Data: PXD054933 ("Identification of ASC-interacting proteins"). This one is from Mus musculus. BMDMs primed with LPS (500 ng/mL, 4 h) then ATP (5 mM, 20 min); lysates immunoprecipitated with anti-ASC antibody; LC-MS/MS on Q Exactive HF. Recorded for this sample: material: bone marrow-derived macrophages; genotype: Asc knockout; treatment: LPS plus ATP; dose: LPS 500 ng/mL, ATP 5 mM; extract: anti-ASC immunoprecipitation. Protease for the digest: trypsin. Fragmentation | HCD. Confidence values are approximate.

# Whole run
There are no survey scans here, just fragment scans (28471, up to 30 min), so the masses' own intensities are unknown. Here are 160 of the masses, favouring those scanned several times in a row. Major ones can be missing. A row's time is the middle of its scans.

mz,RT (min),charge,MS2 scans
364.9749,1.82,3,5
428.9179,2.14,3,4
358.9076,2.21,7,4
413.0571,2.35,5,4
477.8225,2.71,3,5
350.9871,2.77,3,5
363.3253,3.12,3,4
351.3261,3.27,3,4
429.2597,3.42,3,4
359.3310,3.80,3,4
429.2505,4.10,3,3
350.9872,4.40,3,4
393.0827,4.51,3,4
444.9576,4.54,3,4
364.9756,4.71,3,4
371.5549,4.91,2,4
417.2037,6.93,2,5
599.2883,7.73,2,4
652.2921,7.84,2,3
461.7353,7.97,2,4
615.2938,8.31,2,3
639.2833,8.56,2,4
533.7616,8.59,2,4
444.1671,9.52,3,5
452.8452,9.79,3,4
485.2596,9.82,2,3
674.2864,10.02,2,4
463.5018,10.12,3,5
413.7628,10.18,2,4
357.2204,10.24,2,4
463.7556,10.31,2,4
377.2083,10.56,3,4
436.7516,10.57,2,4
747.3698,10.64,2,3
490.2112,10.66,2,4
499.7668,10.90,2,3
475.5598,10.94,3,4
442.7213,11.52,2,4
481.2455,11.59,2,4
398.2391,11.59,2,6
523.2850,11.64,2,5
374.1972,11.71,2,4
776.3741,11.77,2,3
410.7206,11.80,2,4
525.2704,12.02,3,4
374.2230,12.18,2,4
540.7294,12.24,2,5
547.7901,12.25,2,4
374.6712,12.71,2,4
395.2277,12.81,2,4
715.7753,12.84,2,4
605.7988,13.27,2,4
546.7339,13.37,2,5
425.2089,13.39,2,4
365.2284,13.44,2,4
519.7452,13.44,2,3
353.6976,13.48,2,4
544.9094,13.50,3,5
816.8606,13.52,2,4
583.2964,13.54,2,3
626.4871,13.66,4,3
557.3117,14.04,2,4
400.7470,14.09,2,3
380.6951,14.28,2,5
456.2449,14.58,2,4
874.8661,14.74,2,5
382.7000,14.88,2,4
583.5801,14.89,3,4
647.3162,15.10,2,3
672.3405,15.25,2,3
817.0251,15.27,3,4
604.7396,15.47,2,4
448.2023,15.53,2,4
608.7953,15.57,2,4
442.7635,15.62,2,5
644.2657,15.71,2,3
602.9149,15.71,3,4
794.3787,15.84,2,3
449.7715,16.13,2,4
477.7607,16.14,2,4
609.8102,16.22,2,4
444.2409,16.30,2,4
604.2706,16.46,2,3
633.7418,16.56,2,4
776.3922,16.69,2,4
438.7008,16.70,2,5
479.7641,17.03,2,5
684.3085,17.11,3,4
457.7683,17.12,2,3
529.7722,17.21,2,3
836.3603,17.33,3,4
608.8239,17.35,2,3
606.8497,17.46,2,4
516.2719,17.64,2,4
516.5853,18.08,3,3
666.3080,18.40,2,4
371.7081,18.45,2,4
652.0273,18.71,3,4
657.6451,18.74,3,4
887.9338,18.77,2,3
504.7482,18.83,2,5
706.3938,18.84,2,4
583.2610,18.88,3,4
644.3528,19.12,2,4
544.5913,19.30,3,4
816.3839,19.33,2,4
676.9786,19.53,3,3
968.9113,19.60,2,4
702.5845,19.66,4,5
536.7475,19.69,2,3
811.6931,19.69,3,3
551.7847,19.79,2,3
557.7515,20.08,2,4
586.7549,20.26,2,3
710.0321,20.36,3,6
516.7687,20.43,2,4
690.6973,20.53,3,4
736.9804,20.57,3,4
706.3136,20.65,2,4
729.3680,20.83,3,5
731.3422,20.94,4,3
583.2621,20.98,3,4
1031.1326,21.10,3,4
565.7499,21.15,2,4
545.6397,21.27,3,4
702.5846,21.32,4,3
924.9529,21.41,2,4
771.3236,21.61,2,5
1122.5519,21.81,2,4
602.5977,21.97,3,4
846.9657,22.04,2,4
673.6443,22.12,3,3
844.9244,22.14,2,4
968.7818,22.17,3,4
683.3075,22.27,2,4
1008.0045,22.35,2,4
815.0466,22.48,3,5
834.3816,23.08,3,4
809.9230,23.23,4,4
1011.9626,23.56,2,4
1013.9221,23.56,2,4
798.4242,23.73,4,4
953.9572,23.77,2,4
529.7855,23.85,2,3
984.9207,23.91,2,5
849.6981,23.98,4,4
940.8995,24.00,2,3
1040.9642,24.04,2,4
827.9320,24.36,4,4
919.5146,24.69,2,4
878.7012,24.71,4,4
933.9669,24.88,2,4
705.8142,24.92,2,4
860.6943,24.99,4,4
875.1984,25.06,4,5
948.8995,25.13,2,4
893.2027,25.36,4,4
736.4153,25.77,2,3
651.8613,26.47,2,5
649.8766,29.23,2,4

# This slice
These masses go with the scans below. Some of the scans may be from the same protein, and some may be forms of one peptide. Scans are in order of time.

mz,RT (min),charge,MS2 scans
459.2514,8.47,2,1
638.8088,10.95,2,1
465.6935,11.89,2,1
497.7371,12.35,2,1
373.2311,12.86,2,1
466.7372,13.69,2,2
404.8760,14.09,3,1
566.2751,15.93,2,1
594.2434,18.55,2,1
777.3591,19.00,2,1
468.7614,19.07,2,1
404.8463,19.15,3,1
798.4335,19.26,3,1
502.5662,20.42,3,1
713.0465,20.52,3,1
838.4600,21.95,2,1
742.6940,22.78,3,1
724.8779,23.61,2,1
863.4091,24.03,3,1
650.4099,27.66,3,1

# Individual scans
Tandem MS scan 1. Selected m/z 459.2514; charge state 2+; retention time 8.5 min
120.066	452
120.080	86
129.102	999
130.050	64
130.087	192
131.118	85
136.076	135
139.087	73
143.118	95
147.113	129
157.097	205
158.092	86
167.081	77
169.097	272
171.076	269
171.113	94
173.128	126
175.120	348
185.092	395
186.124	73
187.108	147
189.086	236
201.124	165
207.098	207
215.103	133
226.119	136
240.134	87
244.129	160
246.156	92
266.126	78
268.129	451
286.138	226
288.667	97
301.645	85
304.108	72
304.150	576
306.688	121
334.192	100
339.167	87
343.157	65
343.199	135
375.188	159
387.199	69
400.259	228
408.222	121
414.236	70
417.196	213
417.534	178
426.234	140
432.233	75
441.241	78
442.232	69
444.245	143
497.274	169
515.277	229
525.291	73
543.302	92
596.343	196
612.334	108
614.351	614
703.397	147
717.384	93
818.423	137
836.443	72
Assigned peaks: 120.066 [y1], 207.098 [y2], 304.150 [y3], 375.188 [y4], 703.397 [y7], 818.423 [y8], 215.103 [b2], 343.199 [b3], 444.245 [b4], 614.351 [b6], 189.086 [y2-H2O], 286.138 [y3-H2O], 426.234 [b4-H2O], 596.343 [b6-H2O], 187.108 [a2], 400.259 [internal-KTVA]
Potential peptides:
1. VDKTVAPST	very strong, 99%

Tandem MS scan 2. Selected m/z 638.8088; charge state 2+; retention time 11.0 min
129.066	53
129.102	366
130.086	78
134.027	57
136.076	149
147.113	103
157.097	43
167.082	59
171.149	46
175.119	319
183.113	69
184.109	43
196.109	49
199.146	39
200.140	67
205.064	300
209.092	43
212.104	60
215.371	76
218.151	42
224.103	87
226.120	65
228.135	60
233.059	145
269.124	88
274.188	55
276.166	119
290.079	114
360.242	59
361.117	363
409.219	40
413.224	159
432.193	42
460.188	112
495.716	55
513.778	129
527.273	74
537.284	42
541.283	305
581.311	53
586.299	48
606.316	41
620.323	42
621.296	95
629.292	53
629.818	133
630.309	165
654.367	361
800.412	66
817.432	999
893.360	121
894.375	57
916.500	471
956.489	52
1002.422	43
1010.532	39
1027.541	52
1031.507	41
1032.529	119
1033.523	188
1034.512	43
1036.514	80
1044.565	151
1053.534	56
Assigned peaks: 175.119 [y1], 276.166 [y2], 413.224 [y3], 541.283 [y4], 654.367 [y5], 817.432 [y6], 409.219 [y6++], 916.500 [y7], 1044.565 [y8], 233.059 [b2], 361.117 [b3], 460.188 [b4], 1027.541 [y8-NH3], 513.778 [y8-H2O++], 205.064 [a2], 432.193 [a4], 200.140 [internal-QV-CO], 228.135 [internal-QV], 290.079 [internal-C[+58.0055]Q], 136.076 [imm Y]
Potential peptides:
1. AC[+58.0055]QVYIQHTR	strong, 90%

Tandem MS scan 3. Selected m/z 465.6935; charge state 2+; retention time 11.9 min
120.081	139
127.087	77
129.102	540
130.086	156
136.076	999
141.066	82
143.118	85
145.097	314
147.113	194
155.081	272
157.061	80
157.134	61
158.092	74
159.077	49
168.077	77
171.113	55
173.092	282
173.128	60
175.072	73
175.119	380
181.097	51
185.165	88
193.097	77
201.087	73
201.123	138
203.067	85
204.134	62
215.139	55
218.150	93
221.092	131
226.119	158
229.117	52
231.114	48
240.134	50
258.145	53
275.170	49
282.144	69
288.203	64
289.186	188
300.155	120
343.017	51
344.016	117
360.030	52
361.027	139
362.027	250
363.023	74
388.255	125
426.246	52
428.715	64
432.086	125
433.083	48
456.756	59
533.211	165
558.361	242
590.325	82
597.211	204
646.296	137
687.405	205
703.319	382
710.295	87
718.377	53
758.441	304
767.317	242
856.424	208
Assigned peaks: 175.119 [y1], 597.211 [y4], 710.295 [y5], 767.317 [y6], 221.092 [b2], 158.092 [y1-NH3], 533.211 [y4-CH4SO], 646.296 [y5-CH4SO], 703.319 [y6-CH4SO], 193.097 [a2], 136.076 [imm Y]
Potential peptides:
1. YGLNM[+15.9949]C[+58.0055]R	strong, 90%

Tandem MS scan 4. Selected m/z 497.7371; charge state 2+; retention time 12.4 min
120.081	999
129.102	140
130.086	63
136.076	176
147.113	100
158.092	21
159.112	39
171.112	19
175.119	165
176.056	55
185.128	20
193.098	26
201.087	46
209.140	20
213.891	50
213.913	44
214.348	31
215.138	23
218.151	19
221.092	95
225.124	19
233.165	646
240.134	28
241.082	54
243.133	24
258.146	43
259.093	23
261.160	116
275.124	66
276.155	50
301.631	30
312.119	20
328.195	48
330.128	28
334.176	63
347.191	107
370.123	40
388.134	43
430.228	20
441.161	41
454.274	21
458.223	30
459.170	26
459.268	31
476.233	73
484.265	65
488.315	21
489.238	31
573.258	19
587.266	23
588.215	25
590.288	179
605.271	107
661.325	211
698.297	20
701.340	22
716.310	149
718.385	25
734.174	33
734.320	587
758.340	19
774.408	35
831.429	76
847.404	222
Assigned peaks: 147.113 [y1], 276.155 [y2], 347.191 [y3], 476.233 [y4], 605.271 [y5], 734.320 [y6], 847.404 [y7], 261.160 [b2], 129.102 [y1-H2O], 130.086 [y1-NH3], 258.146 [y2-H2O], 458.223 [y4-H2O], 587.266 [y5-H2O], 716.310 [y6-H2O], 233.165 [a2], 201.087 [internal-EA], 215.138 [internal-LE-CO], 225.124 [internal-LE-H2O], 241.082 [internal-EE-H2O], 243.133 [internal-LE], 259.093 [internal-EE], 312.119 [internal-EEA-H2O], 330.128 [internal-EEA], 370.123 [internal-EEE-H2O], 388.134 [internal-EEE], 459.170 [internal-EEEA], 120.081 [imm F]
Potential peptides:
1. FLEEEAEK	strong, 90%

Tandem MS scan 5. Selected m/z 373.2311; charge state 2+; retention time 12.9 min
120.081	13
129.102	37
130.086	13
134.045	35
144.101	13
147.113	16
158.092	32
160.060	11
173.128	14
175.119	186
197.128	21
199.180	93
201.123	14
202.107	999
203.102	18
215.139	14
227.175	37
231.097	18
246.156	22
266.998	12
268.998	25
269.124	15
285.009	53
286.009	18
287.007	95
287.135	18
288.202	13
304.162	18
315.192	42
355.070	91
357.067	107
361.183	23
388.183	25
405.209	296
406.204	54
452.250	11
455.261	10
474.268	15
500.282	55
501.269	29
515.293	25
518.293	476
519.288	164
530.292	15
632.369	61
Assigned peaks: 175.119 [y1], 406.204 [y4], 519.288 [y5], 632.369 [y6], 227.175 [b2], 158.092 [y1-NH3], 199.180 [a2]
Potential peptides:
1. ILLSSGR	moderate, 75%

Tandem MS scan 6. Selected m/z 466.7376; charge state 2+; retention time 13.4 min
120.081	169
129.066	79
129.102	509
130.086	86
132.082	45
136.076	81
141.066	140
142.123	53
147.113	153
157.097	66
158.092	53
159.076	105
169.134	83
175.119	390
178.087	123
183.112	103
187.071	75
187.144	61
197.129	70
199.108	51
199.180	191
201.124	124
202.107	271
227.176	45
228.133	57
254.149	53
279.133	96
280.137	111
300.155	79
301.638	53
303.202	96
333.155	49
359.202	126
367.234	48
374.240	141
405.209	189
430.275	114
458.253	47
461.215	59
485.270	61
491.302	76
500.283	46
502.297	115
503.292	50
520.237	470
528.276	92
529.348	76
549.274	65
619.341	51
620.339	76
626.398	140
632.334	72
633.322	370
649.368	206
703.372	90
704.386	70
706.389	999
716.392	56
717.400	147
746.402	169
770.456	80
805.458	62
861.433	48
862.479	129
Assigned peaks: 175.119 [y1], 405.209 [y3], 520.237 [y4], 633.322 [y5], 746.402 [y6], 861.433 [y7], 187.071 [b2], 300.155 [b3], 158.092 [y1-NH3], 159.076 [a2]
Potential peptides:
1. ADLIDTER	very strong, 99%
Probable co-eluting peptide: LREELKPVALAR/3 at m/z 465.62, with 430.275 [y4], 528.276 [b4], 529.348 [y5], 626.398 [y6]

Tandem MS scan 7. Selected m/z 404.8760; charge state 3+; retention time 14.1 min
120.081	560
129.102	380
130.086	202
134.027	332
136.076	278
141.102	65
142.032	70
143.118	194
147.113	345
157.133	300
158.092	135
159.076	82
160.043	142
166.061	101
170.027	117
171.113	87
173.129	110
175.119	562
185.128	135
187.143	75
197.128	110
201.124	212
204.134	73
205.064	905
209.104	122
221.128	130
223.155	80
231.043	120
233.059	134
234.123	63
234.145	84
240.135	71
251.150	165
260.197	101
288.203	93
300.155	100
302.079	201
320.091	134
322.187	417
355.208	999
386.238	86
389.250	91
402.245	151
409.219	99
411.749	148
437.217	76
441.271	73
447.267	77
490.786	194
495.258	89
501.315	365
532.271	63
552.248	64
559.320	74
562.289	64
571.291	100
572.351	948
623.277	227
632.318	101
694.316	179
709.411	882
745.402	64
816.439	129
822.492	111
Assigned peaks: 175.119 [y1], 288.203 [y2], 402.245 [y3], 501.315 [y4], 572.351 [y5], 709.411 [y6], 355.208 [y6++], 822.492 [y7], 411.749 [y7++], 447.267 [y8++], 490.786 [y9++], 571.291 [y10++], 233.059 [b2], 320.091 [b3], 158.092 [y1-NH3], 562.289 [y10-H2O++], 302.079 [b3-H2O], 205.064 [a2], 143.118 [internal-AV-CO], 157.133 [internal-AI-CO], 159.076 [internal-SA], 171.113 [internal-AV], 185.128 [internal-AI], 209.104 [internal-HA], 223.155 [internal-IH-CO], 251.150 [internal-IH], 322.187 [internal-AIH], 409.219 [internal-SAIH]
Potential peptides:
1. AC[+58.0055]SAIHAVNLR	strong, 90%

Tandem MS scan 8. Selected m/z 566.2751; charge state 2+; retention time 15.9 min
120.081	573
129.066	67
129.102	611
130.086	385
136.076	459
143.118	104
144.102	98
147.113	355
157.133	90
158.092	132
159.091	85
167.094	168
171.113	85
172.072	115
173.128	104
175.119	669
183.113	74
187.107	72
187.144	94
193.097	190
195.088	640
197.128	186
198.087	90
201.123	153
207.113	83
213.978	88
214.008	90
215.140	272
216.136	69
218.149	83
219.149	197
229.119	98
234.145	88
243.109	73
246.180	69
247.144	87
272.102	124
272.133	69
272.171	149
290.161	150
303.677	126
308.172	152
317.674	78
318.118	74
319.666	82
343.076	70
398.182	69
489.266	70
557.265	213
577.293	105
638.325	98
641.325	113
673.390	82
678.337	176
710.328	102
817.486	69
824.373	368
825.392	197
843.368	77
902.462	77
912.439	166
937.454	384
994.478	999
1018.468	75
Assigned peaks: 175.119 [y1], 710.328 [y5], 824.373 [y6], 937.454 [y7], 994.478 [y8], 195.088 [b2], 308.172 [b3], 158.092 [y1-NH3], 272.133 [y2-NH3], 290.161 [b3-H2O], 167.094 [a2], 557.265 [prec-H2O++], 143.118 [internal-GI-CO], 171.113 [internal-GI], 120.081 [imm F]
Potential peptides:
1. HGINC[+58.0055]FINR	strong, 90%

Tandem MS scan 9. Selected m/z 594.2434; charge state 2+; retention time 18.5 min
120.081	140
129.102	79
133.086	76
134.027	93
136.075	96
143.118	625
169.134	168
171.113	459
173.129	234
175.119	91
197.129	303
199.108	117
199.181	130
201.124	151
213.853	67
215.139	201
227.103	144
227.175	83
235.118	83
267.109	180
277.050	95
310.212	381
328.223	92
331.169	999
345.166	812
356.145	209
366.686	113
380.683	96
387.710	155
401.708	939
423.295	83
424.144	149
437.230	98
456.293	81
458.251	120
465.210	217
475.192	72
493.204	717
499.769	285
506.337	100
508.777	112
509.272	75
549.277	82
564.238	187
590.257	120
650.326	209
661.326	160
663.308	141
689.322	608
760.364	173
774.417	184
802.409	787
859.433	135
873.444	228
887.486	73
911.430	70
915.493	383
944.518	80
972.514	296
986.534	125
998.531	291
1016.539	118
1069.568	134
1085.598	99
Assigned peaks: 175.119 [y1], 549.277 [y4], 650.326 [y5], 911.430 [y7], 277.050 [b2], 134.027 [a1], 120.081 [imm F]
Potential peptides:
1. C[+58.0055]DNFTTSWR	strong, 90%

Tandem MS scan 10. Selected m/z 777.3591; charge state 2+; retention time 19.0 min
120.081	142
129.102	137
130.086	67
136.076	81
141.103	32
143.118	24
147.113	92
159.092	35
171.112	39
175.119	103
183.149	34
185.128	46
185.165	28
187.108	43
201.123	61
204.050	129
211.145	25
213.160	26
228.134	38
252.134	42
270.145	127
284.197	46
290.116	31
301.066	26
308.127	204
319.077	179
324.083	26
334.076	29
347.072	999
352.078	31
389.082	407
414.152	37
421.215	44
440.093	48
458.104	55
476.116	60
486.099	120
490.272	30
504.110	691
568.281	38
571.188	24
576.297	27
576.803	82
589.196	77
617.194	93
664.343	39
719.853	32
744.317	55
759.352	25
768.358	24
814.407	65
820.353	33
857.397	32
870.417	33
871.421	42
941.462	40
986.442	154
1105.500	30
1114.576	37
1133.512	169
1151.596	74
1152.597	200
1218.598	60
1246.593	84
Assigned peaks: 147.113 [y1], 308.127 [y2], 421.215 [y3], 568.281 [y4], 719.853 [y11++], 744.317 [b6], 857.397 [b7], 986.442 [b8], 1133.512 [b9], 1246.593 [b10], 129.102 [y1-H2O], 130.086 [y1-NH3], 290.116 [y2-H2O], 187.108 [a2], 1218.598 [a10], 768.358 [prec-H2O++], 120.081 [imm F]
Potential peptides:
1. DVEREDIEFIC[+58.0055]K	strong, 90%

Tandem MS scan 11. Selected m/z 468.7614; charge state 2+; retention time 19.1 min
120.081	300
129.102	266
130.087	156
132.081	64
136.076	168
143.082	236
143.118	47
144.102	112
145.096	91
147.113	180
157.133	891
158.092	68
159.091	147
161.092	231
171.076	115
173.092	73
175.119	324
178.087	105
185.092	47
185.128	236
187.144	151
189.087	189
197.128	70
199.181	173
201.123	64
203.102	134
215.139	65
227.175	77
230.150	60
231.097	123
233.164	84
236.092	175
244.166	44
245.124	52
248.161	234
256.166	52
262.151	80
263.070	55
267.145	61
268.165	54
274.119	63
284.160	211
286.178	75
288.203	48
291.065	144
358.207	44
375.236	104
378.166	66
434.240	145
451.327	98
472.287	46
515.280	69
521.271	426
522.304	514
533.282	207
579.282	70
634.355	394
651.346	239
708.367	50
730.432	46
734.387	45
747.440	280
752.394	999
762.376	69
Assigned peaks: 175.119 [y1], 262.151 [y2], 375.236 [y3], 522.304 [y4], 651.346 [y5], 752.394 [y6], 185.128 [b2], 286.178 [b3], 158.092 [y1-NH3], 245.124 [y2-NH3], 358.207 [y3-NH3], 734.387 [y6-H2O], 268.165 [b3-H2O], 157.133 [a2], 378.166 [internal-TEF], 120.081 [imm F]
Potential peptides:
1. AITEFLSR	very strong, 99%

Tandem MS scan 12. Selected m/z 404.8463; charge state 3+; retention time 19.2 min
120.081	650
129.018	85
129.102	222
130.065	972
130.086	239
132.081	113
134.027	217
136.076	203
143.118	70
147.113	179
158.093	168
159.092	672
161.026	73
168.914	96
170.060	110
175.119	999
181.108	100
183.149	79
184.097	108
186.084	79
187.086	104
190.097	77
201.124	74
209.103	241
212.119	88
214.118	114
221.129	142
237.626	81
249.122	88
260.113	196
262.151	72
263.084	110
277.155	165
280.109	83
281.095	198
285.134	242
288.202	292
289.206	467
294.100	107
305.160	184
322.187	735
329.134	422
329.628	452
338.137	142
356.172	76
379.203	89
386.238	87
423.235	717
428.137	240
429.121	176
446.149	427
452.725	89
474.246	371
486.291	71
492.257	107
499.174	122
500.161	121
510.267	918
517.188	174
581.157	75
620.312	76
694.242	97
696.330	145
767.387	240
Assigned peaks: 175.119 [y1], 322.187 [y2], 423.235 [y3], 212.119 [y3++], 510.267 [y4], 767.387 [y6], 452.725 [y7++], 446.149 [b3], 517.188 [b4], 158.093 [y1-NH3], 305.160 [y2-NH3], 492.257 [y4-H2O], 428.137 [b3-H2O], 499.174 [b4-H2O], 134.027 [a1], 281.095 [a2], 181.108 [internal-HA-CO], 209.103 [internal-HA], 221.129 [internal-TF-CO], 249.122 [internal-TF], 285.134 [internal-FH], 356.172 [internal-FHA], 120.081 [imm F], 159.092 [imm W]
Potential peptides:
1. C[+58.0055]FHAWSTFR	strong, 90%

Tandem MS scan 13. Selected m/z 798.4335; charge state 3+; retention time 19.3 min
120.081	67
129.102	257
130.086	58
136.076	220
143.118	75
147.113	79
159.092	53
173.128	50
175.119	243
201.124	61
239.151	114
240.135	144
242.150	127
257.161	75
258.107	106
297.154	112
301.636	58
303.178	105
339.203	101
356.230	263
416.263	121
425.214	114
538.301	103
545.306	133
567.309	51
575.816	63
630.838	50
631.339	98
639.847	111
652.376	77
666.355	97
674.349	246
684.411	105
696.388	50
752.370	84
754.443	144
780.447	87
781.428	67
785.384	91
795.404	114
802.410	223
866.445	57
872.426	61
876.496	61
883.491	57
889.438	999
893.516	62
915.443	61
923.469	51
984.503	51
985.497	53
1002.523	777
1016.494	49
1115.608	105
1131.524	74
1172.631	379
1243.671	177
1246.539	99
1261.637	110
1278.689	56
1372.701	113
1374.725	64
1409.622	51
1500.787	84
Assigned peaks: 175.119 [y1], 303.178 [y2], 416.263 [y3], 545.306 [y4], 674.349 [y5], 802.410 [y6], 889.438 [y7], 1002.523 [y8], 1115.608 [y9], 1172.631 [y10], 1243.671 [y11], 1372.701 [y12], 1500.787 [y13], 257.161 [b2], 356.230 [b3], 652.376 [b6], 780.447 [b7], 893.516 [b8], 575.816 [b10++], 1278.689 [b12], 639.847 [b12++], 696.388 [b13++], 785.384 [y6-NH3], 984.503 [y8-H2O], 985.497 [y8-NH3], 239.151 [b2-H2O], 240.135 [b2-NH3], 120.081 [b2-H2O++], 339.203 [b3-NH3], 876.496 [b8-NH3], 567.309 [b10-NH3++], 630.838 [b12-H2O++], 631.339 [b12-NH3++], 1374.725 [b13-NH3], 173.128 [internal-LS-CO], 201.124 [internal-LS], 242.150 [internal-QL], 258.107 [internal-QE], 297.154 [internal-PAQ], 425.214 [internal-PAQQ], 538.301 [internal-PAQQL], 666.355 [internal-PAQQLQ]
Potential peptides:
1. QKVPAQQLQEAGILSQEELQR	very strong, 99%

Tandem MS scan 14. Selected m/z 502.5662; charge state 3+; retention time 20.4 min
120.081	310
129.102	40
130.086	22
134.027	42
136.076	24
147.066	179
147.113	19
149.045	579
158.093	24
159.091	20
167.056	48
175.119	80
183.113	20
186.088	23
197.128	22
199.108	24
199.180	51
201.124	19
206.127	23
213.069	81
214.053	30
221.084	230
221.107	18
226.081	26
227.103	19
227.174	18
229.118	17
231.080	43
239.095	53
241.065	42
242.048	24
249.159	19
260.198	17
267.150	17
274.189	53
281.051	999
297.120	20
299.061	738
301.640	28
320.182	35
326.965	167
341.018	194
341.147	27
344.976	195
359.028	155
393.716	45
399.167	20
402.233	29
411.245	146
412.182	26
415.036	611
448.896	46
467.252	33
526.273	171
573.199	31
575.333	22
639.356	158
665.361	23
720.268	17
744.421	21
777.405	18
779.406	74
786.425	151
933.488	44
Assigned peaks: 175.119 [y1], 274.189 [y2], 411.245 [y3], 206.127 [y3++], 526.273 [y4], 639.356 [y5], 320.182 [y5++], 786.425 [y6], 393.716 [y6++], 933.488 [y7], 467.252 [y7++], 448.896 [y11+++], 573.199 [b5], 720.268 [b6], 158.093 [y1-NH3], 241.065 [b2-H2O], 134.027 [a1], 231.080 [a2], 341.147 [internal-PEN], 412.182 [internal-PENA], 120.081 [imm F]
Potential peptides:
1. C[+58.0055]PENAFFLDHVR	strong, 90%

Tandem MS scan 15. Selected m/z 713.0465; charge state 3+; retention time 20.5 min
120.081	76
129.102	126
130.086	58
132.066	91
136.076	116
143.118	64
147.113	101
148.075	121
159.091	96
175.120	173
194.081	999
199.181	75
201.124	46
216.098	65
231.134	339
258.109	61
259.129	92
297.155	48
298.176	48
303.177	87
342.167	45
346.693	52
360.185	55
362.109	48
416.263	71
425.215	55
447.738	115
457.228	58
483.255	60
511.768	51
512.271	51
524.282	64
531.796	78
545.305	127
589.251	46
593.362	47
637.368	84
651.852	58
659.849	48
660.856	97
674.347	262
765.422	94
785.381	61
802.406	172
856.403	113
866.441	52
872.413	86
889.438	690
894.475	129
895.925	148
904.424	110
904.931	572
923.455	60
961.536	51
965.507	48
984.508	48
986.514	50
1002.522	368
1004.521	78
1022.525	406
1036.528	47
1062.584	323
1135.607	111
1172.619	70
Compared with scan 13, the neutral mass is about 256.16 Da lighter. Recurring here: scan 13's y2, y3, y4, y5, y6, y7, y8 and y10. Shifted by that mass: scan 13's b7 to 524.282 (b5 here), b8 to 637.368 (b6 here), b12 to 1022.525 (b10 here).
Assigned peaks: 175.120 [y1], 303.177 [y2], 416.263 [y3], 545.305 [y4], 674.347 [y5], 802.406 [y6], 889.438 [y7], 1002.522 [y8], 1172.619 [y10], 524.282 [b5], 637.368 [b6], 765.422 [b7], 894.475 [b8], 965.507 [b9], 1022.525 [b10], 1135.607 [b11], 785.381 [y6-NH3], 872.413 [y7-NH3], 984.508 [y8-H2O], 1004.521 [b10-H2O], 258.109 [internal-EAG], 297.155 [internal-PAQ], 425.215 [internal-PAQQ]
Potential peptides:
1. VPAQQLQEAGILSQEELQR	very strong, 99%

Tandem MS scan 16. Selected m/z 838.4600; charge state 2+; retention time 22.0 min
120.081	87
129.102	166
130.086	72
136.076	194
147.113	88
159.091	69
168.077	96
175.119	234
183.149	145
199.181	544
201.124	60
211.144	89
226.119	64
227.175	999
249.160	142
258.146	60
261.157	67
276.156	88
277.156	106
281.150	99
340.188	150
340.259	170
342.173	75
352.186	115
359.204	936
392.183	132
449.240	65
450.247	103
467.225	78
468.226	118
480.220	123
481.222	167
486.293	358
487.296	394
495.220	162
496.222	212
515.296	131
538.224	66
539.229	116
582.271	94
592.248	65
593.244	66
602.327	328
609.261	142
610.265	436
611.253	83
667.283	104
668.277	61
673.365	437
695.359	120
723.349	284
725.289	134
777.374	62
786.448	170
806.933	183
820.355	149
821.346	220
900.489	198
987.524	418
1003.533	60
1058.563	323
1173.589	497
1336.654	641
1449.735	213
Assigned peaks: 175.119 [y1], 359.204 [y3], 515.296 [y5], 602.327 [y6], 673.365 [y7], 786.448 [y8], 136.076 [imm Y]
Potential peptides:
1. [+27.9949]-GLIYRASTLASGVPSR	very weak, 15%
2. GLIYRAS[+27.9949]TLASGVPSR	very weak, 10%
3. GLIYRAST[+27.9949]LASGVPSR	very weak, 10%
Same sequence; the site is what is uncertain.

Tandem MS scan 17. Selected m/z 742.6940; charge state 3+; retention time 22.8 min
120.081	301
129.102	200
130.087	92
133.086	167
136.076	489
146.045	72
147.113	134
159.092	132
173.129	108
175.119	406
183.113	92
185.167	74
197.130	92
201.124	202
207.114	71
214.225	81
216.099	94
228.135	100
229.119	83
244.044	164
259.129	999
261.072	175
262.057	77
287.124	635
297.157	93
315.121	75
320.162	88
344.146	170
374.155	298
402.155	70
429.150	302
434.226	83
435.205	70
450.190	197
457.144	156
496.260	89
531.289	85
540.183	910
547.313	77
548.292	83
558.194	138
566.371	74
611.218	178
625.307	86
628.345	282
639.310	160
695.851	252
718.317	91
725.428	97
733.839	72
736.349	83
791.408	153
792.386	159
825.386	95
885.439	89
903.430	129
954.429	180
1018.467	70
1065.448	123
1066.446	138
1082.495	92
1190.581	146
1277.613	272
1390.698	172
Assigned peaks: 175.119 [y1], 1018.467 [y8], 792.386 [y13++], 885.439 [y15++], 229.119 [b2], 344.146 [b3], 201.124 [a2]
Potential peptides:
1. LDDLSVLDLSHNQLTEC[+58.0055]PR	strong, 90%

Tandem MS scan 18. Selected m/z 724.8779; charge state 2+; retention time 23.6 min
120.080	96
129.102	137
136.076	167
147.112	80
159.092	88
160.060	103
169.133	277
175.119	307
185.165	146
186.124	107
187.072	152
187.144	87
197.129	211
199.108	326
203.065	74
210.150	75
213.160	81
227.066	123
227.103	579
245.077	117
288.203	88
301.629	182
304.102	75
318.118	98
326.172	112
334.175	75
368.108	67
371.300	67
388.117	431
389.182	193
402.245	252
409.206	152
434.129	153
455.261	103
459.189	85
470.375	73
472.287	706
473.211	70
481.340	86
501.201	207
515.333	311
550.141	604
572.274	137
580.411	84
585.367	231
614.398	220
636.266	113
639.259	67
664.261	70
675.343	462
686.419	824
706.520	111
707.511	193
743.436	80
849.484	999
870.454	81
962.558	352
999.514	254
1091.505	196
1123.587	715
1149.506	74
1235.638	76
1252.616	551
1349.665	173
Assigned peaks: 175.119 [y1], 288.203 [y2], 472.287 [y4], 585.367 [y5], 686.419 [y6], 849.484 [y7], 962.558 [y8], 1123.587 [y9], 1252.616 [y10], 1349.665 [y11], 675.343 [y11++], 197.129 [b2], 326.172 [b3], 455.261 [y4-NH3], 169.133 [a2], 199.108 [internal-PE-CO], 227.103 [internal-PE], 388.117 [internal-PEC[+58.0055]], 501.201 [internal-PEC[+58.0055]L], 664.261 [internal-PEC[+58.0055]LY], 136.076 [imm Y]
Potential peptides:
1. VPEC[+58.0055]LYTLPSLR	strong, 90%

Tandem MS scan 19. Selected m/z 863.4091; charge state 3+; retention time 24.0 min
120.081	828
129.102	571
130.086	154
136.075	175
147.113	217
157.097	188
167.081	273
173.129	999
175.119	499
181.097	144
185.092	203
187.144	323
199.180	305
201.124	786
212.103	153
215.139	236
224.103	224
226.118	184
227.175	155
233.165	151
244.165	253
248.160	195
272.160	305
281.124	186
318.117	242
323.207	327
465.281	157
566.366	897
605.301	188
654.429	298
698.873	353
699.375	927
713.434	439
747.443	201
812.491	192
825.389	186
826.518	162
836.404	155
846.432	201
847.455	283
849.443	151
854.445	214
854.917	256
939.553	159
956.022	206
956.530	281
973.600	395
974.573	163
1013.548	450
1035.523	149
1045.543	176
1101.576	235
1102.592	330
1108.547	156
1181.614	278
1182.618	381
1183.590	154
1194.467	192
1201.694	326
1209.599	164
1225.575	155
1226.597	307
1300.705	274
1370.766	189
Assigned peaks: no assignments
Potential peptides: no peptide assigned

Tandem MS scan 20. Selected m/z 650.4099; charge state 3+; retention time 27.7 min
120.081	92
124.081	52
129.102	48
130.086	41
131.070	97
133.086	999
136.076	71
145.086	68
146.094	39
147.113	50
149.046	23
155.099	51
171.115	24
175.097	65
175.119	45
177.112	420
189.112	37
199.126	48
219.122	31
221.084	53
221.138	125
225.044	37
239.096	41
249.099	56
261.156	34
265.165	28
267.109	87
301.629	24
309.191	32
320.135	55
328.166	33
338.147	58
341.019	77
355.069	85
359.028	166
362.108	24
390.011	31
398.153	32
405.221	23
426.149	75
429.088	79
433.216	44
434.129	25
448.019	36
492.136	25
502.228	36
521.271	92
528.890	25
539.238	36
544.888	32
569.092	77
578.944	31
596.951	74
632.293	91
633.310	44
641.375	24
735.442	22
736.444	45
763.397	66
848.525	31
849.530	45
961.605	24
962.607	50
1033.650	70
Assigned peaks: no assignments
Potential peptides: none found

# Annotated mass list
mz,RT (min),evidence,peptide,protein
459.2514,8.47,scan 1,VDKTVAPST,-
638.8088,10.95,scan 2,AC[+58.0055]QVYIQHTR,Flii
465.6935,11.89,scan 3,YGLNM[+15.9949]C[+58.0055]R,Rps29
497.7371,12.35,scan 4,FLEEEAEK,Plec
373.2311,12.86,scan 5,ILLSSGR (uncertain),"Cct2, if the peptide is right"
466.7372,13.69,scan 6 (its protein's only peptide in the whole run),ADLIDTER,Msr1 (rests on one peptide)
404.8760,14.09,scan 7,AC[+58.0055]SAIHAVNLR,Flii
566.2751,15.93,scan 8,HGINC[+58.0055]FINR,Cct2
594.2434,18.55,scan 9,C[+58.0055]DNFTTSWR,Plec
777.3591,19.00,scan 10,DVEREDIEFIC[+58.0055]K,Cct4
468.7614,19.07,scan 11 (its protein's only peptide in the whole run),AITEFLSR,Apobec1 (rests on one peptide)
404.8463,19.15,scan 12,C[+58.0055]FHAWSTFR,Flii
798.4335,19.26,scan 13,QKVPAQQLQEAGILSQEELQR,Plec
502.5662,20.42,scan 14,C[+58.0055]PENAFFLDHVR,Myo1c
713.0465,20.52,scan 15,VPAQQLQEAGILSQEELQR,Plec
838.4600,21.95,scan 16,[+27.9949]-GLIYRASTLASGVPSR (only a guess),-
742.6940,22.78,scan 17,LDDLSVLDLSHNQLTEC[+58.0055]PR,Flii
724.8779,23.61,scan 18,VPEC[+58.0055]LYTLPSLR,Flii
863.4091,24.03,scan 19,unknown,-
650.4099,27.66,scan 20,unknown,-

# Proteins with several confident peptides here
- Scans 2, 7, 12, 17 and 18: 5 peptides of Protein flightless-1 homolog (Flii, Q9JJ28). These scans cover residues 103-121, 238-249, 559-569, 1225-1234 and 1259-1267 of its 1271 residues.
- Scans 4, 9, 13 and 15: 4 peptides of Plectin (Plec, Q9QXS1). These scans cover residues 328-336, 2410-2417 and 2795-2815 of its 4691 residues.